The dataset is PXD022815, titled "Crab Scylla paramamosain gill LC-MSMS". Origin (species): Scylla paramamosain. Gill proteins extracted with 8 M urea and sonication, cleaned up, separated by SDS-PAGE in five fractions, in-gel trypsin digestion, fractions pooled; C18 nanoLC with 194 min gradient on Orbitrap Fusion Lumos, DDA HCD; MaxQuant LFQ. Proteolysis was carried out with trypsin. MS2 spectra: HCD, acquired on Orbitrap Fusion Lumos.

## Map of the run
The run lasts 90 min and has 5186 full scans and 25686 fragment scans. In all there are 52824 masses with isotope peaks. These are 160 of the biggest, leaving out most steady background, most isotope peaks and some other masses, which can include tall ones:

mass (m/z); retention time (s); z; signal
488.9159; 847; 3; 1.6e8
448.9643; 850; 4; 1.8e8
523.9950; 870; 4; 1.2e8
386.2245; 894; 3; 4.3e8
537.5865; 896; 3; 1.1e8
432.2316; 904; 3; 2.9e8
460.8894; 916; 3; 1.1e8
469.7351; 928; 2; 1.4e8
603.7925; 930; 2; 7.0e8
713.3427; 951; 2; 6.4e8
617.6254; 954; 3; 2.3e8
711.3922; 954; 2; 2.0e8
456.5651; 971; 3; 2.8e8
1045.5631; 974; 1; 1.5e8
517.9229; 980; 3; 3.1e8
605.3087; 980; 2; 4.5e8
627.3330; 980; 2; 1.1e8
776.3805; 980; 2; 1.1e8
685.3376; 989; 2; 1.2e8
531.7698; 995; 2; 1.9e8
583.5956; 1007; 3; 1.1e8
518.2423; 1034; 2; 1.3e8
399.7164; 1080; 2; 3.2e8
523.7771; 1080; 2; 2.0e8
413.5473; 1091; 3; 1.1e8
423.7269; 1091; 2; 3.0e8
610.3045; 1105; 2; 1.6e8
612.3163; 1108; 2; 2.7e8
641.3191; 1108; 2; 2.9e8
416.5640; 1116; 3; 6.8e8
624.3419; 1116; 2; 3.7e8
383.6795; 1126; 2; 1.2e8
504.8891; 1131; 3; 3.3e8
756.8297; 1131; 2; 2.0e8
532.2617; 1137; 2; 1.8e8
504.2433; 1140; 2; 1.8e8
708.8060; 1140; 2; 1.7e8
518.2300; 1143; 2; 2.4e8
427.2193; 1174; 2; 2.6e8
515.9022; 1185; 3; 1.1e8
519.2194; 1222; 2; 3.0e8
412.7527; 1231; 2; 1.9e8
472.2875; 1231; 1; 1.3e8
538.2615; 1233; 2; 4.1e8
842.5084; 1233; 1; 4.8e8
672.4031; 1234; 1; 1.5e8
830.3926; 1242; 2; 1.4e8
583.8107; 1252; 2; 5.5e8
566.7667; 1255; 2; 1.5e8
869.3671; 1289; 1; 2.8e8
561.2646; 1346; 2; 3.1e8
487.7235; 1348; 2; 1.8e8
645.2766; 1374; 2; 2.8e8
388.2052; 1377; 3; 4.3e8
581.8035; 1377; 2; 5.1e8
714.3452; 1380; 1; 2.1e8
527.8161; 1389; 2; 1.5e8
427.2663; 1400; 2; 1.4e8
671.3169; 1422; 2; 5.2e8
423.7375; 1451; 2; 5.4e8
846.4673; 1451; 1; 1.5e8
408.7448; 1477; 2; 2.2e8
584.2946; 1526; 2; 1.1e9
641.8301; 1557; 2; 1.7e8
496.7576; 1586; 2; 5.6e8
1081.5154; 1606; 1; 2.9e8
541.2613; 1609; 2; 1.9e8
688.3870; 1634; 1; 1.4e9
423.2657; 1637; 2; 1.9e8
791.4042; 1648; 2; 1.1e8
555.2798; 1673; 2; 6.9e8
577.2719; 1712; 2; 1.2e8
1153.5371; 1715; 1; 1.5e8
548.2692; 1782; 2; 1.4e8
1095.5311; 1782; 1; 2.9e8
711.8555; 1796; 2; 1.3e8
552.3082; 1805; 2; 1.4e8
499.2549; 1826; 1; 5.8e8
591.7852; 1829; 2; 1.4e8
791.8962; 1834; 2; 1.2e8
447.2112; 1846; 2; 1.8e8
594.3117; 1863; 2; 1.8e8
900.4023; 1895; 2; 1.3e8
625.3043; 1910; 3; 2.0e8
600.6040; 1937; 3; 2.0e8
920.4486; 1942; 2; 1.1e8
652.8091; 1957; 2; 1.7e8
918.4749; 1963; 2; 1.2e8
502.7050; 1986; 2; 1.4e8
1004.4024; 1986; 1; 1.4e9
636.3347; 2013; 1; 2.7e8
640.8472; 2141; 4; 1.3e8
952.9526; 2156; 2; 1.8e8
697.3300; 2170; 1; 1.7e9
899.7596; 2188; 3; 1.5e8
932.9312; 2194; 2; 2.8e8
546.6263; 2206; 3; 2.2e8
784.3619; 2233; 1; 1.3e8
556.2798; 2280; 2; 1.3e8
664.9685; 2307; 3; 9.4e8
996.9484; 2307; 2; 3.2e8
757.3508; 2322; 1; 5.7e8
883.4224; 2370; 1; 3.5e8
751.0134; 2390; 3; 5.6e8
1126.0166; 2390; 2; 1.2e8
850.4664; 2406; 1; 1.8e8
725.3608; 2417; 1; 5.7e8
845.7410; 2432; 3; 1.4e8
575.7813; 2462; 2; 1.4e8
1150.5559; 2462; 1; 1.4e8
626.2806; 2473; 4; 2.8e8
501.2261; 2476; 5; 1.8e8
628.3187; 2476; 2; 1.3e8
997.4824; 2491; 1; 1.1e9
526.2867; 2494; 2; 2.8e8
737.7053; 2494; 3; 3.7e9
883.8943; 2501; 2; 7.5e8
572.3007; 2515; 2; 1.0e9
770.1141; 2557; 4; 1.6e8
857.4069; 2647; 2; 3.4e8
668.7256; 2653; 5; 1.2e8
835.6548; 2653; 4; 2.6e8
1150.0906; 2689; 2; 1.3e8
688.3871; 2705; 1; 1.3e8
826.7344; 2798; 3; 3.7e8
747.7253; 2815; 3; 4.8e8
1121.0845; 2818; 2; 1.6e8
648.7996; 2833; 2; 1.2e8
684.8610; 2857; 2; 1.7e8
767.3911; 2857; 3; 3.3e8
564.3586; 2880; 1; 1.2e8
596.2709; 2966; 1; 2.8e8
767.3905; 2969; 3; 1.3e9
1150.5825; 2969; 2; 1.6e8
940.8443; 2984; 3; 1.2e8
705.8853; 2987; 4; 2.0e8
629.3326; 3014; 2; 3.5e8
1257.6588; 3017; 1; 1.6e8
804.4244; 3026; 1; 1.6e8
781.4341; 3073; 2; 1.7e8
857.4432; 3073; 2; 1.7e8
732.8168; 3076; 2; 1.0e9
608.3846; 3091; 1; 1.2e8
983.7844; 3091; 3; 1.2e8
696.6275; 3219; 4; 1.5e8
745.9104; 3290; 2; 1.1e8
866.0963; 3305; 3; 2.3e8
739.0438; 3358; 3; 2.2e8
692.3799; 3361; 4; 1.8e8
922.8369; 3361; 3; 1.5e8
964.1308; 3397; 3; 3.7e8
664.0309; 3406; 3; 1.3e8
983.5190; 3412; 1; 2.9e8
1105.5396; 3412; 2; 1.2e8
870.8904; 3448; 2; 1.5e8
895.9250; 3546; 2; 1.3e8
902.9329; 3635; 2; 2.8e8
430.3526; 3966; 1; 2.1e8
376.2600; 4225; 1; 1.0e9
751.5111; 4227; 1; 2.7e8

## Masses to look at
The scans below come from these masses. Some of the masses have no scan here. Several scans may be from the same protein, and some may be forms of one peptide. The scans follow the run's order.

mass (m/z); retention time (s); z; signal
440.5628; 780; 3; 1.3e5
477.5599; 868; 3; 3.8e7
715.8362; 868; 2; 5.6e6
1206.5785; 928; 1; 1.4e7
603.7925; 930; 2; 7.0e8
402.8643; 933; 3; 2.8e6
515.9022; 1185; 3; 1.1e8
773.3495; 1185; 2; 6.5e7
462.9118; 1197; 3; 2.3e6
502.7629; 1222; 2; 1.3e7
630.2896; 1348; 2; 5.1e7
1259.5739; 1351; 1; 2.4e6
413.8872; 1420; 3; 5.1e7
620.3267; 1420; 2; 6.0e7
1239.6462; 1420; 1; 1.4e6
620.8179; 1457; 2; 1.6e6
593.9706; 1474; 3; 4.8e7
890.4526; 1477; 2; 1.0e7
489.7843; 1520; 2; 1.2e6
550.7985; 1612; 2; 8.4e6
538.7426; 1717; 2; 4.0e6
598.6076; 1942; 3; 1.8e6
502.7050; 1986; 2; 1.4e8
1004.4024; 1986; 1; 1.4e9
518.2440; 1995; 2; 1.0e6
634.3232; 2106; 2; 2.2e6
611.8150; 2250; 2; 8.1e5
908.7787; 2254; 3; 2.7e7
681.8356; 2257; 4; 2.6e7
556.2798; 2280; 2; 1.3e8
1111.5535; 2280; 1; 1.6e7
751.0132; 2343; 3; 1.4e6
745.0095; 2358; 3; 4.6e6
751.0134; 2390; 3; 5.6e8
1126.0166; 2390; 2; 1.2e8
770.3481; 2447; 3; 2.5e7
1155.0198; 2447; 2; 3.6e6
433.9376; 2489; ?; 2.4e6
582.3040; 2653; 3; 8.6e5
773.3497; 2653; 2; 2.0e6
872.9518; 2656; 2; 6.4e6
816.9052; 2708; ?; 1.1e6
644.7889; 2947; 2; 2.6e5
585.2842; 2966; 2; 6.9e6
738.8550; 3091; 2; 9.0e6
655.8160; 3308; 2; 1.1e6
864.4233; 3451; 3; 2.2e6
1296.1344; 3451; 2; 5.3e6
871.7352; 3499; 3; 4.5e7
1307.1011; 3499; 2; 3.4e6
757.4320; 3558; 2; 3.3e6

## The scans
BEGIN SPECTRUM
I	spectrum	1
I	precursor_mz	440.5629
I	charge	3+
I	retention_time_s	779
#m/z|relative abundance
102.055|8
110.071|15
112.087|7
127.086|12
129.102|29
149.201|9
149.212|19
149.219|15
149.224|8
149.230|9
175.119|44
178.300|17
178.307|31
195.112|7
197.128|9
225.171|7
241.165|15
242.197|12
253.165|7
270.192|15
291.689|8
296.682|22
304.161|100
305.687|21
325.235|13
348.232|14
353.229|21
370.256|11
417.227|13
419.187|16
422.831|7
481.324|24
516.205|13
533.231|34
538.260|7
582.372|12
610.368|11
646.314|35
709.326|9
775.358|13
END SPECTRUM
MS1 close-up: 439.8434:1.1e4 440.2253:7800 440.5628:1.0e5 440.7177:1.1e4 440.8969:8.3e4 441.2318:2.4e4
Peptide call: RLM[Oxidation]KELNDER
Est. probability: 99%
Peak identities: 304.161 -> y2, 175.119 -> y1, 646.314 -> y5, 533.231 -> y4, 481.324 -> b4-CH4SO, 353.229 -> b3-CH4SO, 419.187 -> y3, 270.192 -> b2, 775.358 -> y6, 417.227 -> b3, 516.205 -> y4-NH3, 242.197 -> a2, 127.086 -> b2-NH3^2+, 610.368 -> b5-CH4SO, 102.055 -> imm(E), 253.165 -> b2-NH3, 112.087 -> imm(R-NH3)

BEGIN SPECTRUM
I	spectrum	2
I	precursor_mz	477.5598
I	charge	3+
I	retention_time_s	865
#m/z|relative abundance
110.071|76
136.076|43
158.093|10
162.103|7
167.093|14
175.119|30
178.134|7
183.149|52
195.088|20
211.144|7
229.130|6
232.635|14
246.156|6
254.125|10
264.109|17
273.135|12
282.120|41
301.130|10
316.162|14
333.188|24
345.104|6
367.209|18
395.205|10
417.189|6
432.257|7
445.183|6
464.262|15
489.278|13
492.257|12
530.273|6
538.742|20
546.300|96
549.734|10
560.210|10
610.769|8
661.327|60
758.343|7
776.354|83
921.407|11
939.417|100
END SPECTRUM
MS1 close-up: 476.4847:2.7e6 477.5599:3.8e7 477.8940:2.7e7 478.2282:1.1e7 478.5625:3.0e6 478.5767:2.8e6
Peptide call: PLSGHYDDGGVSAR
Est. probability: 99%
Peak identities: 939.417 -> y9, 546.300 -> y6, 776.354 -> y8, 110.071 -> imm(H), 661.327 -> y7, 183.149 -> a2, 136.076 -> imm(Y), 282.120 -> internal SGH, 175.119 -> y1, 333.188 -> y3, 538.742 -> y10^2+, 195.088 -> internal GH, 264.109 -> internal SGH-H2O, 464.262 -> a5, 167.093 -> internal GH-CO, 316.162 -> y3-NH3, 489.278 -> y5, 273.135 -> internal HY-CO, 492.257 -> b5, 921.407 -> y9-H2O, 158.093 -> y1-NH3, 395.205 -> internal LSGH, 301.130 -> internal HY, 610.769 -> y12^2+, 758.343 -> y8-H2O, 432.257 -> y4, 211.144 -> b2, 229.130 -> y2-NH3, 246.156 -> y2, 345.104 -> internal DDGG, 445.183 -> internal SGHY

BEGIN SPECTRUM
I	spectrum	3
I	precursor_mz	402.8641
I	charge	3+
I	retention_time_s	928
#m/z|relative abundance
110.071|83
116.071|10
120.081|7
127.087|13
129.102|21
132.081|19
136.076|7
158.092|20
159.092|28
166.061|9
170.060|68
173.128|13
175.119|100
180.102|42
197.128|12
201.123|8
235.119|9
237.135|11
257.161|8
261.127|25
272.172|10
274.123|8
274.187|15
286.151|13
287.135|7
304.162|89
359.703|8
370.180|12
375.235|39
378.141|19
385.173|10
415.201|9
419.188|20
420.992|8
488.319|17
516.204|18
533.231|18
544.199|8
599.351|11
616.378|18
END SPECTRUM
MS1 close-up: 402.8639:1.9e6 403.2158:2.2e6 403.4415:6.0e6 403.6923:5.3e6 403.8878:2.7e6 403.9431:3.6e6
Against scan 1, this peptide measures about 113.10 Da lighter. The peaks in common include that scan's y1, y2, y3 and y4.
Peptide call: LM[Oxidation]K[Carbamyl]ELNDER
Est. probability: 85%
Peak identities: 175.119 -> y1, 304.162 -> y2, 261.127 -> b2, 158.092 -> y1-NH3, 419.188 -> y3, 516.204 -> y4-NH3, 533.231 -> y4, 286.151 -> y2-H2O, 197.128 -> b2-CH4SO, 415.201 -> b3-NH3, 287.135 -> y2-NH3

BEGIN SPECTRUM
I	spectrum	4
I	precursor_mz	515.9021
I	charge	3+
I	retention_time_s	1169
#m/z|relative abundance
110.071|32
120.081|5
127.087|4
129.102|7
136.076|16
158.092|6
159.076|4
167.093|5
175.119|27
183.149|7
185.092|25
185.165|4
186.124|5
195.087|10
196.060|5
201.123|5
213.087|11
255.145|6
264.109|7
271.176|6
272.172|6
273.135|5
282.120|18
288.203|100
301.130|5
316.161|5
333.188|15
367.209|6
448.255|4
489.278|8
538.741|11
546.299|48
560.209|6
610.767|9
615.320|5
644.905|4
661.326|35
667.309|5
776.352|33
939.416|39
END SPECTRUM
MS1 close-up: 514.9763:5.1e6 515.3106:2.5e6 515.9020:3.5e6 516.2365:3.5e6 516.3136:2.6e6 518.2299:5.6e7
Against scan 2, this peptide measures about 115.03 Da heavier. The peaks in common include that scan's y3, y5, y6, y7, y8, y9, y10^2+ and y12^2+.
Peptide call: DPLSGHYDDGGVSAR
Est. probability: 99%
Peak identities: 546.299 -> y6, 939.416 -> y9, 661.326 -> y7, 776.352 -> y8, 110.071 -> imm(H), 175.119 -> y1, 185.092 -> a2, 282.120 -> internal SGH, 136.076 -> imm(Y), 333.188 -> y3, 538.741 -> y10^2+, 213.087 -> b2, 195.087 -> internal GH, 610.767 -> y12^2+, 489.278 -> y5, 264.109 -> internal SGH-H2O, 158.092 -> y1-NH3, 167.093 -> internal GH-CO, 201.123 -> internal LS, 316.161 -> y3-NH3, 301.130 -> internal HY, 667.309 -> y13^2+, 273.135 -> internal HY-CO, 159.076 -> internal SA

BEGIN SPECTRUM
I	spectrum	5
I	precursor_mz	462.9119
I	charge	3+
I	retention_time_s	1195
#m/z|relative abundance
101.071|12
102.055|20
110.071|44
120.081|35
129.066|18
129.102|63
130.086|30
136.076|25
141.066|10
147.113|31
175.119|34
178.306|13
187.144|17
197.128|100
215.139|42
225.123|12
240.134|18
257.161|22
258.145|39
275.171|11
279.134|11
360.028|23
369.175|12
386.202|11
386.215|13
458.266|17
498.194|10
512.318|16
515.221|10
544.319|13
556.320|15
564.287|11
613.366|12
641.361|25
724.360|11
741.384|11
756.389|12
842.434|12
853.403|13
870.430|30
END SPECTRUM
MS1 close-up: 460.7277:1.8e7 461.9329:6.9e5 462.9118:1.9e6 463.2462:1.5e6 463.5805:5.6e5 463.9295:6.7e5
Peptide call: ELNDERLLEQK
Est. probability: 90%
Peak identities: 129.102 -> y1-H2O, 215.139 -> a2, 258.145 -> y2-NH3, 147.113 -> y1, 870.430 -> b7, 130.086 -> y1-NH3, 257.161 -> y2-H2O, 102.055 -> a1, 458.266 -> y7^2+, 512.318 -> internal ERLL, 853.403 -> b7-NH3, 225.123 -> b2-H2O, 842.434 -> a7, 101.071 -> imm(Q), 613.366 -> y5-NH3, 564.287 -> y9-NH3^2+, 275.171 -> y2, 386.202 -> y3-H2O, 515.221 -> internal NDER

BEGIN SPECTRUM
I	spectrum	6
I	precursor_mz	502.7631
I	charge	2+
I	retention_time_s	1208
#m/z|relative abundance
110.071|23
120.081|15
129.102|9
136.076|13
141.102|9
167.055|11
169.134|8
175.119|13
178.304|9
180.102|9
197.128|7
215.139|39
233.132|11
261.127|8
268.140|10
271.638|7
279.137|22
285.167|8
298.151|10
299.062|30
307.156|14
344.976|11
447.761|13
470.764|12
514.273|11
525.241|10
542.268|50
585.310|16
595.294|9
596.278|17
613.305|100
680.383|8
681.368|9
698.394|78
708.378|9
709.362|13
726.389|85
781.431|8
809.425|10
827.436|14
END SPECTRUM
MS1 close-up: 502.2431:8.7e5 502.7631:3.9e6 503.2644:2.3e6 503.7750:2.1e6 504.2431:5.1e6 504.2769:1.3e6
Peptide call: QRQEALM[Oxidation]L
Est. probability: 98%
Peak identities: 613.305 -> b5, 726.389 -> b6, 698.394 -> a6, 542.268 -> b4, 215.139 -> y2-CH4SO, 279.137 -> y2, 596.278 -> b5-NH3, 585.310 -> a5, 307.156 -> b5^2+, 709.362 -> b6-NH3, 470.764 -> parent-CH4SO^2+, 514.273 -> a4, 809.425 -> b7-CH4SO, 268.140 -> b2-NH3, 298.151 -> b5-H2O^2+, 525.241 -> b4-NH3, 595.294 -> b5-H2O, 708.378 -> b6-H2O, 261.127 -> y2-H2O, 285.167 -> b2, 271.638 -> b4^2+

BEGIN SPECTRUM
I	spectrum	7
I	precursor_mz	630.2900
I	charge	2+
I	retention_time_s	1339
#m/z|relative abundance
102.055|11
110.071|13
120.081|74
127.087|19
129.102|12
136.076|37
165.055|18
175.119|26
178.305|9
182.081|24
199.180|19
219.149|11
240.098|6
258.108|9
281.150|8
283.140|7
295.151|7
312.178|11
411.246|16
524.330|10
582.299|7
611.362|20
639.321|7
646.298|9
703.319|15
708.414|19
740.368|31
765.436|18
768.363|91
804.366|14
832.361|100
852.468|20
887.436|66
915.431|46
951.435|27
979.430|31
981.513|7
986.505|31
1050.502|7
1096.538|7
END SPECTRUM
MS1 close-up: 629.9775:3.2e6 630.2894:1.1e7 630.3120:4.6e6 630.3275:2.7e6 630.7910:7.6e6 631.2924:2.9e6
Peptide call: VRM[Oxidation]NEGEFVY
Est. probability: 99%
Peak identities: 832.361 -> b7, 768.363 -> b7-CH4SO, 120.081 -> imm(F), 915.431 -> b8-CH4SO, 136.076 -> imm(Y), 979.430 -> b8, 951.435 -> a8, 182.081 -> y1, 703.319 -> b6, 804.366 -> a7, 102.055 -> imm(E), 646.298 -> b5, 281.150 -> y2, 582.299 -> b5-CH4SO, 639.321 -> b6-CH4SO

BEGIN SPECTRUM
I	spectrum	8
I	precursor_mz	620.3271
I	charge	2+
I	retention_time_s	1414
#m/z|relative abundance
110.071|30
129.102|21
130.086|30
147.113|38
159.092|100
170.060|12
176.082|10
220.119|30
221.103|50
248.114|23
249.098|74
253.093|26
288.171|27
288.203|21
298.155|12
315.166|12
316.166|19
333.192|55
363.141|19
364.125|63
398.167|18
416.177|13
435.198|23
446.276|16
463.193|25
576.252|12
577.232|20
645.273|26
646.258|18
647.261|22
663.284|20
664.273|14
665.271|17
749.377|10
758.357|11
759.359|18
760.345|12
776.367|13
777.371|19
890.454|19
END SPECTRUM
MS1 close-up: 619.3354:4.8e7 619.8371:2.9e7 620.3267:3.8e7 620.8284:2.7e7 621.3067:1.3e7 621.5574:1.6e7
Peptide call: QHDVNSILWK
Est. probability: 90%
Peak identities: 159.092 -> imm(W), 249.098 -> b2-NH3, 364.125 -> b3-NH3, 333.192 -> y2, 147.113 -> y1, 110.071 -> imm(H), 130.086 -> y1-NH3, 253.093 -> internal HD, 463.193 -> b4-NH3, 248.114 -> b2-H2O, 129.102 -> y1-H2O, 577.232 -> b5-NH3, 663.284 -> b6-H2O, 316.166 -> y2-NH3, 363.141 -> b3-H2O, 446.276 -> y3, 664.273 -> b6-NH3, 416.177 -> internal DVNS, 776.367 -> b7-H2O, 315.166 -> internal NSI, 576.252 -> b5-H2O

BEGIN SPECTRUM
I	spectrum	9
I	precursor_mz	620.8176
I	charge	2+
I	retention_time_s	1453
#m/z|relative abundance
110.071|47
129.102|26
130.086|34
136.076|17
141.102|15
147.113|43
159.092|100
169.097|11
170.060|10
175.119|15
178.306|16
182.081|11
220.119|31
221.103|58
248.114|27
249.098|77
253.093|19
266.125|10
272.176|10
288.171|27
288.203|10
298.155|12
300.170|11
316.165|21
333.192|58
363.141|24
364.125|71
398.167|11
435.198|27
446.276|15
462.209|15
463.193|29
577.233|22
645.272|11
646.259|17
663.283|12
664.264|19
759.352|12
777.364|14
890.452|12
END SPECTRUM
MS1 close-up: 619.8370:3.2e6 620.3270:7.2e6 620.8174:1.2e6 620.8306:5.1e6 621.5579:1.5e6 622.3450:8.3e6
Against scan 8, the neutral mass is about 0.98 Da heavier. The peaks in common include that scan's y1, y2 and y3.
Peptide call: QHDVN[Deamidated]SILWK
Est. probability: 55%
Peak identities: 159.092 -> imm(W), 249.098 -> b2-NH3, 364.125 -> b3-NH3, 333.192 -> y2, 110.071 -> imm(H), 147.113 -> y1, 130.086 -> y1-NH3, 463.193 -> b4-NH3, 248.114 -> b2-H2O, 129.102 -> y1-H2O, 363.141 -> b3-H2O, 577.233 -> b5-H2O, 316.165 -> y2-NH3, 253.093 -> internal HD, 664.264 -> b6-H2O, 446.276 -> y3, 462.209 -> b4-H2O, 777.364 -> b7-H2O, 890.452 -> b8-H2O, 300.170 -> internal LW, 272.176 -> internal LW-CO, 266.125 -> b2

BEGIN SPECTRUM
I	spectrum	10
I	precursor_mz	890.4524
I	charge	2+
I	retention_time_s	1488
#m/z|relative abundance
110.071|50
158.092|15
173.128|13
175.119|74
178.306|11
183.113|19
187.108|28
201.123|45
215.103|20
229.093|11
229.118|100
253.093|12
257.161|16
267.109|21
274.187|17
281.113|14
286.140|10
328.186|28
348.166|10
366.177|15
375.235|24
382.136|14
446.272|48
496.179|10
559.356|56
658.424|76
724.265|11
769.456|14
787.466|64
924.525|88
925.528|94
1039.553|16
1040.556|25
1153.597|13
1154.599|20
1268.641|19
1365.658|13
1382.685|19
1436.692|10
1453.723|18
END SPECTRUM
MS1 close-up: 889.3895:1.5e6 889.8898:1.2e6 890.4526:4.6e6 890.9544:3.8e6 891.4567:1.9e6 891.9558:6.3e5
Peptide call: IDVANNNDHEVLATVR
Est. probability: 99%
Peak identities: 229.118 -> b2, 925.528 -> y8 13C, 924.525 -> y8, 658.424 -> y6, 175.119 -> y1, 787.466 -> y7, 559.356 -> y5, 110.071 -> imm(H), 446.272 -> y4, 201.123 -> a2, 187.108 -> internal DV-CO, 328.186 -> b3, 375.235 -> y3, 267.109 -> internal HE, 215.103 -> internal DV, 274.187 -> y2, 1039.553 -> y9, 257.161 -> y2-NH3, 366.177 -> internal HEV, 158.092 -> y1-NH3, 382.136 -> internal DHE, 769.456 -> y7-H2O, 1153.597 -> y10, 253.093 -> internal DH, 229.093 -> internal NN, 286.140 -> internal DVA, 496.179 -> internal NDHE, 348.166 -> internal HEV-H2O

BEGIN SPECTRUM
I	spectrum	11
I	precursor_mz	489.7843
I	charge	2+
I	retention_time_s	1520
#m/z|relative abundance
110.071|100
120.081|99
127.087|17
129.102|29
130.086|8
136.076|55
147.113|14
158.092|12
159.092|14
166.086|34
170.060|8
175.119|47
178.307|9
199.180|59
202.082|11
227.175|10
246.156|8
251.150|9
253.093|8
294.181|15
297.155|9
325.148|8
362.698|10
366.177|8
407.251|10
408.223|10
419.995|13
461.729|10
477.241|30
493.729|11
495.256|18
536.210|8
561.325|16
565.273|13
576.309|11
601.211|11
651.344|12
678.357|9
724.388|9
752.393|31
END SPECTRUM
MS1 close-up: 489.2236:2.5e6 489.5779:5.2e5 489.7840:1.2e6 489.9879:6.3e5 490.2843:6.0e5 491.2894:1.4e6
Peptide call: IITGVSNFK
Est. probability: 99%
Peak identities: 120.081 -> imm(F), 199.180 -> a2, 752.393 -> y7, 477.241 -> y4-H2O, 129.102 -> y1-H2O, 495.256 -> y4, 294.181 -> y2, 147.113 -> y1, 651.344 -> y6, 576.309 -> y5-H2O, 408.223 -> y3, 227.175 -> b2, 130.086 -> y1-NH3

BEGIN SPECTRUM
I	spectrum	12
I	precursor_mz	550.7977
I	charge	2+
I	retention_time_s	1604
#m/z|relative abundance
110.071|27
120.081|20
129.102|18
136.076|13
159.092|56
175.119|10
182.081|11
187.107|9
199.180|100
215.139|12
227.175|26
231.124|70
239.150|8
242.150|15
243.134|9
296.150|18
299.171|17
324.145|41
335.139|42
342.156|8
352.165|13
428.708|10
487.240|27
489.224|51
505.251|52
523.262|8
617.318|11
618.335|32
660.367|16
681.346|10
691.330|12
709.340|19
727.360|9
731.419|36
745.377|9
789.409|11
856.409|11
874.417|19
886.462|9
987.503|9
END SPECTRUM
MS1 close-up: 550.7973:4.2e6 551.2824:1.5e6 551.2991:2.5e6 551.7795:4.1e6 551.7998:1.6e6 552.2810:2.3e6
Peptide call: LLEQKHWF
Est. probability: 99%
Peak identities: 199.180 -> a2, 159.092 -> imm(W), 489.224 -> y3, 324.145 -> internal HW, 731.419 -> b6-H2O, 110.071 -> imm(H), 227.175 -> b2, 120.081 -> imm(F), 874.417 -> y6, 296.150 -> internal HW-CO, 352.165 -> y2, 215.139 -> internal LE-CO, 856.409 -> y6-H2O, 617.318 -> y4, 428.708 -> y6-H2O^2+, 745.377 -> y5, 243.134 -> internal LE, 987.503 -> y7, 523.262 -> internal EQKH

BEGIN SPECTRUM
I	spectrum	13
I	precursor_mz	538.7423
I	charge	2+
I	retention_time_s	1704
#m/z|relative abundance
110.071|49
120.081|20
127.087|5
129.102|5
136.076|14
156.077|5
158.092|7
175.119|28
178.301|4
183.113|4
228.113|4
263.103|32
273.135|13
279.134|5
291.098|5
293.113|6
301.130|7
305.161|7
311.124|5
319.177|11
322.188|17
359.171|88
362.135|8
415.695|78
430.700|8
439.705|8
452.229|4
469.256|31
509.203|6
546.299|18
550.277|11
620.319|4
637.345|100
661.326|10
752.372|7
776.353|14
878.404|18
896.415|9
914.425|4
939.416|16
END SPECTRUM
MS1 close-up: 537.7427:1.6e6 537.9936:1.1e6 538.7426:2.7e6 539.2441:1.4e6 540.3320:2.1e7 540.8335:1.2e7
Compared with scan 2, the neutral mass is about 354.19 Da lighter. Shared peaks include that scan's y1, y6, y7, y8 and y9.
Peptide call: HYDDGGVSAR
Est. probability: 99%
Peak identities: 110.071 -> imm(H), 175.119 -> y1, 546.299 -> y6, 939.416 -> y9, 136.076 -> imm(Y), 776.353 -> y8, 273.135 -> a2, 661.326 -> y7, 158.092 -> y1-NH3, 301.130 -> b2

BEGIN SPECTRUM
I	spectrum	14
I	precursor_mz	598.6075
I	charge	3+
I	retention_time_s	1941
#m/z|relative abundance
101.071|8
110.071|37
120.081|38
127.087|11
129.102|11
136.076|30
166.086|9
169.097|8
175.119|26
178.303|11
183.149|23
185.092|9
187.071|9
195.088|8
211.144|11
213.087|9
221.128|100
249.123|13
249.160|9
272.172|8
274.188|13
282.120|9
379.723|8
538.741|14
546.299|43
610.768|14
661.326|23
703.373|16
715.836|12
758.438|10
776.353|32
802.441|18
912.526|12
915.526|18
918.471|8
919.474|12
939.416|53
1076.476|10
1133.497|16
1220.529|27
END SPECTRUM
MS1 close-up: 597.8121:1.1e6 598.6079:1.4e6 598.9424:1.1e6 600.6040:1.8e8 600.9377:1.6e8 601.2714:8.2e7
Against scan 4, this peptide measures about 248.12 Da heavier. Recurring here: scan 4's y1, y6, y8, y9, y10^2+ and y12^2+.
Peptide call: TFDPLSGHYDDGGVSAR
Est. probability: 99%
Peak identities: 221.128 -> a2, 939.416 -> y9, 546.299 -> y6, 120.081 -> imm(F), 110.071 -> imm(H), 776.353 -> y8, 136.076 -> imm(Y), 1220.529 -> y12, 175.119 -> y1, 183.149 -> internal PL-CO, 1133.497 -> b10, 538.741 -> y10^2+, 610.768 -> y12^2+, 249.123 -> b2, 715.836 -> y14^2+, 211.144 -> internal PL, 1076.476 -> y10, 185.092 -> internal DP-CO, 282.120 -> internal SGH, 213.087 -> internal DP, 195.088 -> internal GH

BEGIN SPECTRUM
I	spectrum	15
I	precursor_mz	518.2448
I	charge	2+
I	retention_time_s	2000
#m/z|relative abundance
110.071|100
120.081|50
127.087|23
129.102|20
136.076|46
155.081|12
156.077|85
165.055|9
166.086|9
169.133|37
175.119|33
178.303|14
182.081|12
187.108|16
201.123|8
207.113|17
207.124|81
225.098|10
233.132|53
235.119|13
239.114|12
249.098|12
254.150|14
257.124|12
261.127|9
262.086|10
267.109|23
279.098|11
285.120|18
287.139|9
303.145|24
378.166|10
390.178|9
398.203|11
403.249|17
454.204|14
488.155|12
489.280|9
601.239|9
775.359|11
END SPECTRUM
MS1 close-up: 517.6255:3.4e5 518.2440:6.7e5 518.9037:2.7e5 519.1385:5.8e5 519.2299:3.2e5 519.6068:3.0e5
Peptide call: M[Oxidation]LYDVLEH
Est. probability: 98%
Peak identities: 110.071 -> imm(H), 156.077 -> y1, 233.132 -> a2, 136.076 -> imm(Y), 267.109 -> y2-H2O, 285.120 -> y2, 775.359 -> y6, 398.203 -> y3, 378.166 -> internal YDV, 261.127 -> b2

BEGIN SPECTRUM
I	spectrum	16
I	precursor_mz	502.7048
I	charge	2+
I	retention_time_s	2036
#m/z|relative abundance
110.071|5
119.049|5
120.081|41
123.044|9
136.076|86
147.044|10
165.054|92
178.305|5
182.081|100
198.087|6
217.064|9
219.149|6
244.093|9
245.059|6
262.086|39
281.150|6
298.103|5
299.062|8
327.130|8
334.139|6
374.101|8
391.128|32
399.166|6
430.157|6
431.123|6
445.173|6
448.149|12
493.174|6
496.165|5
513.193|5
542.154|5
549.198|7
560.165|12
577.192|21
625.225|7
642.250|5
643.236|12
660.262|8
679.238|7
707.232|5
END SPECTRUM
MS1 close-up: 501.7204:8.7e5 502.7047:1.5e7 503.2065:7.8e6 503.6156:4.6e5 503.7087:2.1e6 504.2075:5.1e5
Against scan 7, this peptide measures about 255.17 Da lighter. The peaks in common include scan 7's y1 and y2. Shifted by that mass: scan 7's b5 to 391.128 (b3 here), b6 to 448.149 (b4 here), b7 to 577.192 (b5 here).
Peptide call: M[Oxidation]NEGEFVY
Est. probability: 99%
Peak identities: 182.081 -> y1, 136.076 -> imm(Y), 120.081 -> imm(F), 262.086 -> b2, 391.128 -> b3, 577.192 -> b5, 560.165 -> b5-NH3, 448.149 -> b4, 244.093 -> internal NE, 374.101 -> b3-NH3, 327.130 -> b3-CH4SO, 660.262 -> b6-CH4SO, 549.198 -> a5, 430.157 -> internal NEGE, 431.123 -> b4-NH3, 198.087 -> b2-CH4SO, 245.059 -> b2-NH3, 281.150 -> y2, 334.139 -> internal GEF, 513.193 -> b5-CH4SO, 707.232 -> b6-NH3

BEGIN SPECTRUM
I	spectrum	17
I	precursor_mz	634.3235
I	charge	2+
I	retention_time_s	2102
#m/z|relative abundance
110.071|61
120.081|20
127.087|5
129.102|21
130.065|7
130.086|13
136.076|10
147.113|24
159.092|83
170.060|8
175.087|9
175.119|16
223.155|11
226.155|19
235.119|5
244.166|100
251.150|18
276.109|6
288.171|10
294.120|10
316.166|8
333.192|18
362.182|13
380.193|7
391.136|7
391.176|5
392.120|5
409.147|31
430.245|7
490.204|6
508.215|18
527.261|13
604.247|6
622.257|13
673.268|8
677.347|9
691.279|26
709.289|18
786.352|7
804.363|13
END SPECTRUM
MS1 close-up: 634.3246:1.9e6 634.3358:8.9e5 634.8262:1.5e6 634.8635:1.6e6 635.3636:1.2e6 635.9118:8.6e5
Peptide call: [Formyl]-QHDVNSILWK
Est. probability: 90%
Peak identities: 159.092 -> imm(W), 110.071 -> imm(H), 409.147 -> b3, 691.279 -> b6-H2O, 147.113 -> y1, 129.102 -> y1-H2O, 333.192 -> y2, 508.215 -> b4, 709.289 -> b6, 622.257 -> b5, 804.363 -> b7-H2O, 130.086 -> y1-NH3, 294.120 -> b2, 316.166 -> y2-NH3, 391.136 -> b3-H2O, 604.247 -> b5-H2O, 490.204 -> b4-H2O, 276.109 -> b2-H2O, 392.120 -> b3-NH3

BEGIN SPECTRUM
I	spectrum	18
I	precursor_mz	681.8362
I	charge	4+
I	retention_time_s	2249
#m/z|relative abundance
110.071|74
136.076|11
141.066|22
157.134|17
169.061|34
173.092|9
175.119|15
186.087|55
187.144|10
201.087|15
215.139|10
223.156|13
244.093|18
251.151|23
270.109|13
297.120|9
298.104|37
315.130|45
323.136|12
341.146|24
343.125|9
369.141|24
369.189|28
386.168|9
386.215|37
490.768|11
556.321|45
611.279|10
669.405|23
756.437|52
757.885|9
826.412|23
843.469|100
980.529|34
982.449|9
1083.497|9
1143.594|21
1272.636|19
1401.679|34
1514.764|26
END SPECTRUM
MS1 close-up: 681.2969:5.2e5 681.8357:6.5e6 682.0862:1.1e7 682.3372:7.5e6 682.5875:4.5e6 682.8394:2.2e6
Peptide call: ANEALTSGSELHLEEYHSSLGLPNR
Est. probability: 99%
Peak identities: 843.469 -> y8, 110.071 -> imm(H), 186.087 -> b2, 756.437 -> y7, 556.321 -> y5, 315.130 -> b3, 386.215 -> y3, 298.104 -> b3-NH3, 169.061 -> b2-NH3, 1401.679 -> y12, 980.529 -> y9, 369.189 -> y3-NH3, 1514.764 -> y13, 369.141 -> b4-NH3, 826.412 -> y14^2+, 251.151 -> internal LH, 669.405 -> y6, 1143.594 -> y10, 1272.636 -> y11, 244.093 -> internal NE, 175.119 -> y1, 201.087 -> internal EA, 223.156 -> internal LH-CO, 490.768 -> y9^2+, 136.076 -> imm(Y), 187.144 -> internal LT-CO, 215.139 -> internal LT, 173.092 -> internal EA-CO, 757.885 -> y13^2+, 386.168 -> b4, 297.120 -> b3-H2O

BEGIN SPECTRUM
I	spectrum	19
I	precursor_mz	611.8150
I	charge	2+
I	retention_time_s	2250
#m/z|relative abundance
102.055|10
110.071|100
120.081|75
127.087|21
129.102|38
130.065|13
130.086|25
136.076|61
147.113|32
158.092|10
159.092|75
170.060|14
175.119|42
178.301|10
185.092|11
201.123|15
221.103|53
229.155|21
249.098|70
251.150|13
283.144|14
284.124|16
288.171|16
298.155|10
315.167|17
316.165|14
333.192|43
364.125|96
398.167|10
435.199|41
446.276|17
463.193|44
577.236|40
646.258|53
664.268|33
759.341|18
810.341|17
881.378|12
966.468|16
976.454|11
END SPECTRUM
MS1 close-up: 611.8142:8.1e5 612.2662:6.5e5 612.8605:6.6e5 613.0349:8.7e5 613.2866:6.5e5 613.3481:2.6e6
Against scan 8, the neutral mass is about 17.02 Da lighter. The peaks in common include scan 8's y1, y2 and y3.
Peptide call: [Gln->pyro-Glu]-QHDVNSILWK
Est. probability: 99%
Peak identities: 110.071 -> imm(H), 364.125 -> b3, 159.092 -> imm(W), 249.098 -> b2, 221.103 -> a2, 646.258 -> b6-H2O, 463.193 -> b4, 333.192 -> y2, 435.199 -> a4, 577.236 -> b5, 129.102 -> y1-H2O, 664.268 -> b6, 147.113 -> y1, 130.086 -> y1-NH3, 759.341 -> b7-H2O, 315.167 -> internal NSI, 446.276 -> y3, 201.123 -> internal SI, 316.165 -> y2-NH3

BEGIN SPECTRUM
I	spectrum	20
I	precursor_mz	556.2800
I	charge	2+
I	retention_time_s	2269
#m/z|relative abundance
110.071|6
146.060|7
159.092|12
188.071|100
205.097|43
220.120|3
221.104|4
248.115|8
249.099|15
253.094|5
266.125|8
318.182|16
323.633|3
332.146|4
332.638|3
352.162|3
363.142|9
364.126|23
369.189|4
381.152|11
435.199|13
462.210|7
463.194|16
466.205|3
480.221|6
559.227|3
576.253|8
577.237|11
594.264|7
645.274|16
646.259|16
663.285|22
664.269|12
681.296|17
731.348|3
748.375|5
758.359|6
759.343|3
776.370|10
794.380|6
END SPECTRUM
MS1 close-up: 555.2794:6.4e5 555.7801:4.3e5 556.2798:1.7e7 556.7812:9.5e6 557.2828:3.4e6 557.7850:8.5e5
Peptide call: QHDVNSILW
Est. probability: 99%
Peak identities: 205.097 -> y1, 364.126 -> b3-NH3, 663.285 -> b6-H2O, 681.296 -> b6, 463.194 -> b4-NH3, 318.182 -> y2, 249.099 -> b2-NH3, 159.092 -> imm(W), 664.269 -> b6-NH3, 577.237 -> b5-NH3, 381.152 -> b3, 776.370 -> b7-H2O, 363.142 -> b3-H2O, 266.125 -> b2, 248.115 -> b2-H2O, 576.253 -> b5-H2O, 462.210 -> b4-H2O, 594.264 -> b5, 480.221 -> b4, 794.380 -> b7, 110.071 -> imm(H), 253.094 -> internal HD, 332.146 -> b6-H2O^2+, 352.162 -> internal HDV, 466.205 -> internal HDVN, 332.638 -> b6-NH3^2+

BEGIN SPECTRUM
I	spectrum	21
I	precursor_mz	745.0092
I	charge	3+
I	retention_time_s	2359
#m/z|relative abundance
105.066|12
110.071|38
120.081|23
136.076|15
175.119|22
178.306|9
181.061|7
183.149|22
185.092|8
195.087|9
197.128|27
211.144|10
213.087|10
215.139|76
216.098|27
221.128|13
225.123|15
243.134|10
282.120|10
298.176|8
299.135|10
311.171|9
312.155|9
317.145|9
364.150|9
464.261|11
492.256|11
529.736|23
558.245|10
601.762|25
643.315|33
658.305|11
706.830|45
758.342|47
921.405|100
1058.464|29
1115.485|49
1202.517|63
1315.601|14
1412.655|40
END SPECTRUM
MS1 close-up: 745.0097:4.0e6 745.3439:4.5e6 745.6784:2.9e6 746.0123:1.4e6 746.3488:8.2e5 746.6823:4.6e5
Peptide call: ELSQTFDPLSGHYDD[Dehydrated]GGVSAR
Est. probability: 70%
Competing matches: ELSQTFDPLSGHYDDGGVS[Dehydrated]AR 10%
Localization is not certain.
Peak identities for the leading candidate: 921.405 -> y9, 215.139 -> a2, 1202.517 -> y12, 1115.485 -> y11, 758.342 -> y8, 706.830 -> y14^2+, 1412.655 -> y14, 110.071 -> imm(H), 643.315 -> y7, 1058.464 -> y10, 216.098 -> internal SQ, 601.762 -> y12^2+, 120.081 -> imm(F), 529.736 -> y10^2+, 175.119 -> y1, 183.149 -> internal PL-CO, 136.076 -> imm(Y), 225.123 -> b2-H2O, 1315.601 -> y13, 658.305 -> y13^2+, 492.256 -> internal PLSGH, 243.134 -> b2, 211.144 -> internal PL, 213.087 -> internal DP, 282.120 -> internal SGH, 299.135 -> internal SQT-H2O, 558.245 -> y11^2+, 312.155 -> b3-H2O, 195.087 -> internal GH, 364.150 -> internal TFD, 317.145 -> internal SQT, 298.176 -> internal PLS, 185.092 -> internal DP-CO

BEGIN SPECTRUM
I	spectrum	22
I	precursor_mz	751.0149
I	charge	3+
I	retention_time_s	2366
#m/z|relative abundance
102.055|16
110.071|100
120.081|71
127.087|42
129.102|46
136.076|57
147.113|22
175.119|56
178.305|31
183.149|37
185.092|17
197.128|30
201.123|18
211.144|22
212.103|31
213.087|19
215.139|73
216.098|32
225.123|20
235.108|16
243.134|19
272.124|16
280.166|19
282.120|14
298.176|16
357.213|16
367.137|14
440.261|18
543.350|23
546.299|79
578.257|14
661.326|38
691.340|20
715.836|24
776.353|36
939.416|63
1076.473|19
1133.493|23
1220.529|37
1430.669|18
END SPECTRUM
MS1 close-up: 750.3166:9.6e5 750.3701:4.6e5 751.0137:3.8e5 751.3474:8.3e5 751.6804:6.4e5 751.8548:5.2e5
Against scan 14, this peptide measures about 457.22 Da heavier. The peaks in common include that scan's y1, y6, y8, y9, y10, y12 and y14^2+.
Peptide call: ELSQTFDPLSGHYDDGGVSAR
Est. probability: 99%
Peak identities: 110.071 -> imm(H), 546.299 -> y6, 215.139 -> a2, 120.081 -> imm(F), 939.416 -> y9, 136.076 -> imm(Y), 175.119 -> y1, 661.326 -> y7, 183.149 -> internal PL-CO, 1220.529 -> y12, 776.353 -> y8, 216.098 -> internal SQ, 715.836 -> y14^2+, 1133.493 -> y11, 211.144 -> internal PL, 225.123 -> b2-H2O, 243.134 -> b2, 1076.473 -> y10, 213.087 -> internal DP, 280.166 -> internal PLS-H2O, 1430.669 -> y14, 201.123 -> internal LS, 185.092 -> internal DP-CO, 298.176 -> internal PLS, 102.055 -> a1, 282.120 -> internal SGH

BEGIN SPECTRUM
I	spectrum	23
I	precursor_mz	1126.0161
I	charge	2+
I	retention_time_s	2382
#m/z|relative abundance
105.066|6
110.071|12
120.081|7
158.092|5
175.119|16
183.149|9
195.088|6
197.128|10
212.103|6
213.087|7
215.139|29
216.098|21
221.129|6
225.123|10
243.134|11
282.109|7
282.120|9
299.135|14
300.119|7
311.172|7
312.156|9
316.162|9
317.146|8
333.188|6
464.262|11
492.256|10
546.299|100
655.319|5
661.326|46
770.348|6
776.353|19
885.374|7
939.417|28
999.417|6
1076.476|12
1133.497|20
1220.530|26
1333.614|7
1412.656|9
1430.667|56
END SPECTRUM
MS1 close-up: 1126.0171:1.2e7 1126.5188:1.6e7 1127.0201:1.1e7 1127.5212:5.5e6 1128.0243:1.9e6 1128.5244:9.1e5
The same neutral mass as scan 22, in a different charge state and at about the same time. Shared peaks include that scan's y6, y7, y8, y9, y10, y11, y12 and y14.
Peptide call: ELSQTFDPLSGHYDDGGVSAR
Est. probability: 99%
Peak identities: 546.299 -> y6, 1430.667 -> y14, 661.326 -> y7, 215.139 -> a2, 939.417 -> y9, 1220.530 -> y12, 216.098 -> internal SQ, 1133.497 -> y11, 776.353 -> y8, 175.119 -> y1, 299.135 -> internal SQT-H2O, 1076.476 -> y10, 110.071 -> imm(H), 243.134 -> b2, 225.123 -> b2-H2O, 492.256 -> internal PLSGH, 312.156 -> b3-H2O, 282.120 -> internal SGH, 1412.656 -> y14-H2O, 316.162 -> y3-NH3, 317.146 -> internal SQT, 213.087 -> internal DP, 120.081 -> imm(F), 1333.614 -> y13, 195.088 -> internal GH, 333.188 -> y3, 158.092 -> y1-NH3, 655.319 -> internal PLSGHY

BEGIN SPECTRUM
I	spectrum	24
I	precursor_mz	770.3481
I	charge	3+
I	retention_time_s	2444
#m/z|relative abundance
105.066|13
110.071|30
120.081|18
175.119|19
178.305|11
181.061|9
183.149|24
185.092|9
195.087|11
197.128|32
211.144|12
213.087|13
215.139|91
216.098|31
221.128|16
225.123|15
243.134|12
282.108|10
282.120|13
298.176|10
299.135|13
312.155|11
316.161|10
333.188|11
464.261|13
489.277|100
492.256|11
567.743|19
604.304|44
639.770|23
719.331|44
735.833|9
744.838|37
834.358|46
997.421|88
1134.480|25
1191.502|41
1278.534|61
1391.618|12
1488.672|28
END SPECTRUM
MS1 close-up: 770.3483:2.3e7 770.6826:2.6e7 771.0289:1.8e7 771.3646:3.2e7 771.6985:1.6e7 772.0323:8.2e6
Peptide call: ELSQTFDPLSGHYDDDGVSAR
Est. probability: 99%
Peak identities: 489.277 -> y5, 215.139 -> a2, 997.421 -> y9, 1278.534 -> y12, 834.358 -> y8, 719.331 -> y7, 604.304 -> y6, 1191.502 -> y11, 744.838 -> y14^2+, 216.098 -> internal SQ, 110.071 -> imm(H), 1488.672 -> y14, 1134.480 -> y10, 183.149 -> internal PL-CO, 639.770 -> y12^2+, 567.743 -> y10^2+, 175.119 -> y1, 120.081 -> imm(F), 225.123 -> b2-H2O, 213.087 -> internal DP, 282.120 -> internal SGH, 1391.618 -> y13, 211.144 -> internal PL, 243.134 -> b2, 333.188 -> y3, 312.155 -> b3-H2O, 195.087 -> internal GH, 492.256 -> internal PLSGH, 298.176 -> internal PLS, 316.161 -> y3-NH3, 185.092 -> internal DP-CO, 735.833 -> y14-H2O^2+

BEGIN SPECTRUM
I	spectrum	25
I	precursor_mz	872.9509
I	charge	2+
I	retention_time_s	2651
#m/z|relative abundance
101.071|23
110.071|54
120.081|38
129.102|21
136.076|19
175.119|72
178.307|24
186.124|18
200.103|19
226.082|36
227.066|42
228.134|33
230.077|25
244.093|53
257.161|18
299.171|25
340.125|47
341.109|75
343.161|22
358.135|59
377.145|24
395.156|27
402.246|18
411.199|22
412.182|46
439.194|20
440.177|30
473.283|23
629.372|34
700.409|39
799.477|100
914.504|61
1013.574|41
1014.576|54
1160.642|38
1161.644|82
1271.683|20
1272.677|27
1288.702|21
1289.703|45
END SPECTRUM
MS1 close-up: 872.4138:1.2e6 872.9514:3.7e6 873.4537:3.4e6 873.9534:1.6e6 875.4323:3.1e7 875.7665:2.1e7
Peptide call: QDNVQFVDVAGVAQVR
Est. probability: 99%
Peak identities: 799.477 -> y8, 341.109 -> b3-NH3, 175.119 -> y1, 914.504 -> y9, 358.135 -> b3, 244.093 -> b2, 340.125 -> b3-H2O, 227.066 -> b2-NH3, 1013.574 -> y10, 700.409 -> y7, 1160.642 -> y11, 120.081 -> imm(F), 226.082 -> b2-H2O, 629.372 -> y6, 228.134 -> internal VQ, 440.177 -> b4-NH3, 1272.677 -> y12-NH3 13C, 299.171 -> internal VAQ, 230.077 -> internal DN, 473.283 -> y4, 101.071 -> a1, 343.161 -> internal DVAG, 1288.702 -> y12, 1271.683 -> y12-NH3, 439.194 -> b4-H2O, 200.103 -> internal AQ, 257.161 -> y2-NH3, 402.246 -> y3

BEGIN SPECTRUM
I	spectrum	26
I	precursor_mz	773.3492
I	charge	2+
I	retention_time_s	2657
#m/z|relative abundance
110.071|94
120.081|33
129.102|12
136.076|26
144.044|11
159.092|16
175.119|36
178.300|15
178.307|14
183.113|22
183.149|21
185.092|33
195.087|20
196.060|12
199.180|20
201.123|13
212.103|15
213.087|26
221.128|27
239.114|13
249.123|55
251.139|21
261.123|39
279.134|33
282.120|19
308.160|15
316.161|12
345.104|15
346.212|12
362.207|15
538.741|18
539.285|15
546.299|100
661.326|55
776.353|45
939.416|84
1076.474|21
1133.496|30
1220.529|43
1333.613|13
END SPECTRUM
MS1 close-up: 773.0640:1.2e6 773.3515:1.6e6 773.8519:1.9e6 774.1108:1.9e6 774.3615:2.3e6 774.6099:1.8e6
Same neutral mass as scan 4, at another charge, but 25 min later. Shared peaks include that scan's b2, y1, y6, y7, y8, y9 and y10^2+.
Peptide call: DPLSGHYDDGGVSAR
Est. probability: 99%
Peak identities: 546.299 -> y6, 110.071 -> imm(H), 939.416 -> y9, 661.326 -> y7, 776.353 -> y8, 1220.529 -> y12, 175.119 -> y1, 185.092 -> a2, 1133.496 -> y11, 213.087 -> b2, 136.076 -> imm(Y), 183.113 -> internal LS-H2O, 1076.474 -> y10, 195.087 -> internal GH, 282.120 -> internal SGH, 538.741 -> y10^2+, 345.104 -> internal DDGG, 308.160 -> b3-H2O, 1333.613 -> y13, 201.123 -> internal LS, 316.161 -> y3-NH3

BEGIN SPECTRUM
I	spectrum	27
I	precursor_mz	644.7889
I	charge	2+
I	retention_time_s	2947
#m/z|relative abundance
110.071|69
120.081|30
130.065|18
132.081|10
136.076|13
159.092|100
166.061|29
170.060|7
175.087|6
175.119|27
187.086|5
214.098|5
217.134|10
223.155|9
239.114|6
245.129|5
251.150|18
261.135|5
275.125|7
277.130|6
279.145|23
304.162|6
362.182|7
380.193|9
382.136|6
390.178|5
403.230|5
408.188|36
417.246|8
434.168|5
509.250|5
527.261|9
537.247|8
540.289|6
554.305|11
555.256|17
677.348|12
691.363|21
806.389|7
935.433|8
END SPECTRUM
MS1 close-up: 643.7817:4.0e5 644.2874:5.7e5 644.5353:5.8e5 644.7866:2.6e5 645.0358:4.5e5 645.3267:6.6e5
Peptide call: DTHEDHHIER
Est. probability: 99%
Peak identities: 110.071 -> imm(H), 175.119 -> y1, 691.363 -> y5, 554.305 -> y4, 380.193 -> internal HIE, 417.246 -> y3, 935.433 -> y7, 806.389 -> y6, 362.182 -> internal HIE-H2O, 382.136 -> internal HED, 304.162 -> y2

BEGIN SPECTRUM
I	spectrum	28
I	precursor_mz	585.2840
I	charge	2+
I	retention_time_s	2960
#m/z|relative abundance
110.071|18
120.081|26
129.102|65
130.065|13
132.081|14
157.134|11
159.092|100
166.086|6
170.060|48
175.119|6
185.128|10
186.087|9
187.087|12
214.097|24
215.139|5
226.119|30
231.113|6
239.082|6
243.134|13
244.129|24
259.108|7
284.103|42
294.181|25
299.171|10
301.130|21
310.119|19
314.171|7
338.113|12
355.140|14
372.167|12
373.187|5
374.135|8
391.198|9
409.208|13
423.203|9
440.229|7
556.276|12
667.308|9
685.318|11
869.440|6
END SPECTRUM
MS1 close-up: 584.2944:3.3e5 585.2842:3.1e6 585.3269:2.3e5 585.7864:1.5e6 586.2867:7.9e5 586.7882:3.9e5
Peptide call: WNAIEFDKF
Est. probability: 99%
Peak identities: 159.092 -> imm(W), 284.103 -> b2-NH3, 120.081 -> imm(F), 294.181 -> y2, 244.129 -> internal DK, 301.130 -> b2, 355.140 -> b3-NH3, 409.208 -> y3, 243.134 -> internal IE, 556.276 -> y4, 372.167 -> b3, 685.318 -> y5, 157.134 -> internal AI-CO, 185.128 -> internal AI, 299.171 -> internal NAI, 667.308 -> y5-H2O, 391.198 -> y3-H2O, 186.087 -> internal NA, 314.171 -> internal AIE, 869.440 -> y7, 166.086 -> y1, 215.139 -> internal IE-CO

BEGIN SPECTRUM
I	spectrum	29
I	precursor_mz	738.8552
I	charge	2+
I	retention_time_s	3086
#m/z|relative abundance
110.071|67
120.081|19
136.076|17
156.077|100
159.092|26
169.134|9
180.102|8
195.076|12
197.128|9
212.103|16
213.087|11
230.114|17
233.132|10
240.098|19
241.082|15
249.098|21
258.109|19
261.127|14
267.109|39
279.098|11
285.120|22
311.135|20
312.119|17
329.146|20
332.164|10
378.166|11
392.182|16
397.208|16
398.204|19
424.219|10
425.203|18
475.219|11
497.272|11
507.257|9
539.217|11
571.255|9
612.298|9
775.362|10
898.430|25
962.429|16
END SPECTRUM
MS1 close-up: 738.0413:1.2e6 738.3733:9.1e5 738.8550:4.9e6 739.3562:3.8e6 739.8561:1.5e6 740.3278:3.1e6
Against scan 15, the neutral mass is about 441.22 Da heavier. The peaks in common include scan 15's y1, y2, y3 and y6.
Peptide call: QEALM[Oxidation]LYDVLEH
Est. probability: 99%
Peak identities: 156.077 -> y1, 110.071 -> imm(H), 267.109 -> y2-H2O, 285.120 -> y2, 329.146 -> b3, 311.135 -> b3-H2O, 240.098 -> b2-H2O, 398.204 -> y3, 258.109 -> b2, 425.203 -> b4-NH3, 312.119 -> b3-NH3, 136.076 -> imm(Y), 230.114 -> a2, 962.429 -> b8-H2O, 392.182 -> internal LYD, 241.082 -> b2-NH3, 261.127 -> internal LM[Oxidation], 378.166 -> internal YDV, 539.217 -> internal M[Oxidation]LYD, 279.098 -> internal YD, 497.272 -> y4, 775.362 -> y6, 233.132 -> internal LM[Oxidation]-CO, 424.219 -> b4-H2O, 332.164 -> internal ALM[Oxidation], 612.298 -> y5, 571.255 -> b5-H2O

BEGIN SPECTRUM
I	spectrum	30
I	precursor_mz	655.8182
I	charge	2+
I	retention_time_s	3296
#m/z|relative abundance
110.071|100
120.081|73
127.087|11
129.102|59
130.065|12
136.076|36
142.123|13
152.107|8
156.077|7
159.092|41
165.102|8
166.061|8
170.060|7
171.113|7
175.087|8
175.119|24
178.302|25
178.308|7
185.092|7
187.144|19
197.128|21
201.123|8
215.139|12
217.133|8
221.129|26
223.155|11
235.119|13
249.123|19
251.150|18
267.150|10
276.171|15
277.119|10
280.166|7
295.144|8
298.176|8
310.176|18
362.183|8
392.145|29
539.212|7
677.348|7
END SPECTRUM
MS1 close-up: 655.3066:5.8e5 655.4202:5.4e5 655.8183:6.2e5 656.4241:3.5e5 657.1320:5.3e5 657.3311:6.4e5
Peptide call: LTTFFEDFKY
Est. probability: 30%
Peak identities: 120.081 -> imm(F), 136.076 -> imm(Y), 392.145 -> internal FED, 197.128 -> b2-H2O, 187.144 -> a2, 310.176 -> y2, 215.139 -> b2, 298.176 -> b3-H2O, 539.212 -> internal FFED

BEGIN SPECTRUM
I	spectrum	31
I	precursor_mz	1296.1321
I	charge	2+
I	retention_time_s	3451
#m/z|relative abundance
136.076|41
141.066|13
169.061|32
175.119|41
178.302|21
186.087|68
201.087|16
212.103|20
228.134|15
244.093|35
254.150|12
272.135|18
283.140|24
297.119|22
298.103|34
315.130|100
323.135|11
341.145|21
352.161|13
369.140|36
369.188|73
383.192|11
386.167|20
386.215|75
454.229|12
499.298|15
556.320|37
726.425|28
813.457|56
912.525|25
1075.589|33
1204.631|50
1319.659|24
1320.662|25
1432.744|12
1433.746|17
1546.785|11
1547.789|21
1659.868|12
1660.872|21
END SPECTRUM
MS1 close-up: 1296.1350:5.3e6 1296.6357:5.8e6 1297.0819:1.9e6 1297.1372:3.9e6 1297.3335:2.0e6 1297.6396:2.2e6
Peptide call: ANEALSSGSDLNLDEYVSGLGLPNR
Est. probability: 99%
Peak identities: 315.130 -> b3, 386.215 -> y3, 369.188 -> y3-NH3, 186.087 -> b2, 813.457 -> y8, 1204.631 -> y11, 136.076 -> imm(Y), 175.119 -> y1, 556.320 -> y5, 369.140 -> b4-NH3, 244.093 -> internal NE, 298.103 -> b3-NH3, 1075.589 -> y10, 169.061 -> b2-NH3, 726.425 -> y7, 912.525 -> y9, 1320.662 -> y12 13C, 1319.659 -> y12, 297.119 -> b3-H2O, 1660.872 -> y15 13C, 1547.789 -> y14 13C, 212.103 -> internal PN, 386.167 -> b4, 272.135 -> y2-NH3, 1433.746 -> y13 13C, 201.087 -> internal EA, 228.134 -> internal LN, 499.298 -> y4, 1432.744 -> y13, 1659.868 -> y15, 1546.785 -> y14

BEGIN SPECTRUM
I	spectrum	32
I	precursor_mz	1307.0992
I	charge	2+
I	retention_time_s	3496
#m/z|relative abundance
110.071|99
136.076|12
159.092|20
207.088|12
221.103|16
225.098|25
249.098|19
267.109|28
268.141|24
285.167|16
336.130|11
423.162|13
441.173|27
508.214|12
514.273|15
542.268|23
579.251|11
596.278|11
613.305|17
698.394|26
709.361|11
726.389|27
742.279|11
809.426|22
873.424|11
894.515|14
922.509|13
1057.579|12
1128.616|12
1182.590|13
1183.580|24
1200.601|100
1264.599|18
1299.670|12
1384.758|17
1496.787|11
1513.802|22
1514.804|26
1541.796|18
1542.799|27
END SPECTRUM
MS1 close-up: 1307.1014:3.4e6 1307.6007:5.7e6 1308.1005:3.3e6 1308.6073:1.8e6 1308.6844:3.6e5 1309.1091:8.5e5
Relative to scan 6, this peptide measures about 1608.67 Da heavier. Shared peaks include scan 6's b2, b4, b5 and b6.
Peptide call: QRQEALM[Oxidation]LYDVLEHSTDWDTF
Est. probability: 90%
Peak identities: 1200.601 -> b10-CH4SO, 110.071 -> imm(H), 1542.799 -> b13-CH4SO 13C, 726.389 -> b6, 441.173 -> internal HSTD, 698.394 -> a6, 268.141 -> b2-NH3, 542.268 -> b4, 809.426 -> b7-CH4SO, 159.092 -> imm(W), 1541.796 -> b13-CH4SO, 1264.599 -> b10, 613.305 -> b5, 285.167 -> b2, 514.273 -> a4, 922.509 -> b8-CH4SO, 136.076 -> imm(Y), 1299.670 -> b11-CH4SO, 873.424 -> b7, 709.361 -> b6-NH3, 596.278 -> b5-NH3

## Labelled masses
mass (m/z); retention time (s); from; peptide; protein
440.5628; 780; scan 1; RLM[Oxidation]KELNDER; Hemocyanin subunit 1 (A0A0U1ZVT9)
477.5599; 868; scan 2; PLSGHYDDGGVSAR; Hemocyanin subunit 1 (A0A0U1ZVT9)
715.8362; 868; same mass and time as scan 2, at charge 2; PLSGHYDDGGVSAR; Hemocyanin subunit 1 (A0A0U1ZVT9)
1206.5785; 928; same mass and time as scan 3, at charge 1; LM[Oxidation]K[Carbamyl]ELNDER; Hemocyanin subunit 1 (A0A0U1ZVT9)
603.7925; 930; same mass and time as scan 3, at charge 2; LM[Oxidation]K[Carbamyl]ELNDER; Hemocyanin subunit 1 (A0A0U1ZVT9)
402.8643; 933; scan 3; LM[Oxidation]K[Carbamyl]ELNDER; Hemocyanin subunit 1 (A0A0U1ZVT9)
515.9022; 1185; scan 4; DPLSGHYDDGGVSAR; Hemocyanin subunit 1 (A0A0U1ZVT9)
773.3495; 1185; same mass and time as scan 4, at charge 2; DPLSGHYDDGGVSAR; Hemocyanin subunit 1 (A0A0U1ZVT9)
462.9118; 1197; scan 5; ELNDERLLEQK; Hemocyanin subunit 1 (A0A0U1ZVT9)
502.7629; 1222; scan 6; QRQEALM[Oxidation]L; Hemocyanin subunit 1 (A0A0U1ZVT9)
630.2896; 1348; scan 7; VRM[Oxidation]NEGEFVY; Hemocyanin subunit 1 (A0A0U1ZVT9)
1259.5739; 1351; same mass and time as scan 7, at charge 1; VRM[Oxidation]NEGEFVY; Hemocyanin subunit 1 (A0A0U1ZVT9)
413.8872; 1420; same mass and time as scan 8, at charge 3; QHDVNSILWK; Hemocyanin subunit 1 (A0A0U1ZVT9)
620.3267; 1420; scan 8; QHDVNSILWK; Hemocyanin subunit 1 (A0A0U1ZVT9)
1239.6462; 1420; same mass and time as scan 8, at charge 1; QHDVNSILWK; Hemocyanin subunit 1 (A0A0U1ZVT9)
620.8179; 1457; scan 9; QHDVN[Deamidated]SILWK (uncertain); Hemocyanin subunit 1 (A0A0U1ZVT9), if the peptide is right
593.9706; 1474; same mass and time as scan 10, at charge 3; IDVANNNDHEVLATVR; a variant or close relative of Hemocyanin subunit 1 (A0A0U1ZVT9)
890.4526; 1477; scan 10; IDVANNNDHEVLATVR; a variant or close relative of Hemocyanin subunit 1 (A0A0U1ZVT9)
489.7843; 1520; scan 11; IITGVSNFK; a variant or close relative of Hemocyanin subunit 1 (A0A0U1ZVT9)
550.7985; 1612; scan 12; LLEQKHWF; Hemocyanin subunit 1 (A0A0U1ZVT9)
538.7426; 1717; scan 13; HYDDGGVSAR; Hemocyanin subunit 1 (A0A0U1ZVT9)
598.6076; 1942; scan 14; TFDPLSGHYDDGGVSAR; Hemocyanin subunit 1 (A0A0U1ZVT9)
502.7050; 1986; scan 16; M[Oxidation]NEGEFVY; Hemocyanin subunit 1 (A0A0U1ZVT9)
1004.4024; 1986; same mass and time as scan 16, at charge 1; M[Oxidation]NEGEFVY; Hemocyanin subunit 1 (A0A0U1ZVT9)
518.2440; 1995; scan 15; M[Oxidation]LYDVLEH; Hemocyanin subunit 1 (A0A0U1ZVT9)
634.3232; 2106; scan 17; [Formyl]-QHDVNSILWK; Hemocyanin subunit 1 (A0A0U1ZVT9)
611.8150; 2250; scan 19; [Gln->pyro-Glu]-QHDVNSILWK; Hemocyanin subunit 1 (A0A0U1ZVT9)
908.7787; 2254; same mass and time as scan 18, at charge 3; ANEALTSGSELHLEEYHSSLGLPNR; a variant or close relative of Hemocyanin subunit 1 (A0A0U1ZVT9)
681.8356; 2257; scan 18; ANEALTSGSELHLEEYHSSLGLPNR; a variant or close relative of Hemocyanin subunit 1 (A0A0U1ZVT9)
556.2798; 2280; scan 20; QHDVNSILW; Hemocyanin subunit 1 (A0A0U1ZVT9)
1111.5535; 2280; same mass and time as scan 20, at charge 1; QHDVNSILW; Hemocyanin subunit 1 (A0A0U1ZVT9)
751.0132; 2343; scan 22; ELSQTFDPLSGHYDDGGVSAR; Hemocyanin subunit 1 (A0A0U1ZVT9)
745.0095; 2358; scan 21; ELSQTFDPLSGHYDD[Dehydrated]GGVSAR (uncertain); Hemocyanin subunit 1 (A0A0U1ZVT9), if the peptide is right
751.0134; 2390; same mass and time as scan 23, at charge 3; ELSQTFDPLSGHYDDGGVSAR; Hemocyanin subunit 1 (A0A0U1ZVT9)
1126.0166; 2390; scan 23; ELSQTFDPLSGHYDDGGVSAR; Hemocyanin subunit 1 (A0A0U1ZVT9)
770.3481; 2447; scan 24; ELSQTFDPLSGHYDDDGVSAR; a variant or close relative of Hemocyanin subunit 1 (A0A0U1ZVT9)
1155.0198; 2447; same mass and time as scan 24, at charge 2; ELSQTFDPLSGHYDDDGVSAR; a variant or close relative of Hemocyanin subunit 1 (A0A0U1ZVT9)
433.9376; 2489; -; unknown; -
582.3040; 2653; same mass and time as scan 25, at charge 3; QDNVQFVDVAGVAQVR; a variant or close relative of Hemocyanin subunit 1 (A0A0U1ZVT9)
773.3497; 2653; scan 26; DPLSGHYDDGGVSAR; Hemocyanin subunit 1 (A0A0U1ZVT9)
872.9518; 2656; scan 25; QDNVQFVDVAGVAQVR; a variant or close relative of Hemocyanin subunit 1 (A0A0U1ZVT9)
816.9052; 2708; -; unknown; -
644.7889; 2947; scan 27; DTHEDHHIER; a variant or close relative of Hemocyanin subunit 1 (A0A0U1ZVT9)
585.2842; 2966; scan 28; WNAIEFDKF; a variant or close relative of Hemocyanin subunit 1 (A0A0U1ZVT9)
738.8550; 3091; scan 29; QEALM[Oxidation]LYDVLEH; Hemocyanin subunit 1 (A0A0U1ZVT9)
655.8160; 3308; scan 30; LTTFFEDFKY (only a guess); a variant or close relative of Hemocyanin subunit 1 (A0A0U1ZVT9), if the peptide is right
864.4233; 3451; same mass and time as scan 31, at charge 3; ANEALSSGSDLNLDEYVSGLGLPNR; a variant or close relative of Hemocyanin subunit 1 (A0A0U1ZVT9)
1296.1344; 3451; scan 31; ANEALSSGSDLNLDEYVSGLGLPNR; a variant or close relative of Hemocyanin subunit 1 (A0A0U1ZVT9)
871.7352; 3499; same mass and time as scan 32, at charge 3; QRQEALM[Oxidation]LYDVLEHSTDWDTF; Hemocyanin subunit 1 (A0A0U1ZVT9)
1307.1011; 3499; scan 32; QRQEALM[Oxidation]LYDVLEHSTDWDTF; Hemocyanin subunit 1 (A0A0U1ZVT9)
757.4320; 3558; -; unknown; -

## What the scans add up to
- Scans 1, 2, 3, 4, 5, 6, 7, 8, 10, 11, 12, 13, 14, 15, 16, 17, 18, 19, 20, 22, 23, 24, 25, 26, 27, 28, 29, 31 and 32: 25 peptides of Hemocyanin subunit 1 (A0A0U1ZVT9) or of its close relatives. Scans 9, 21 and 30 may belong here too.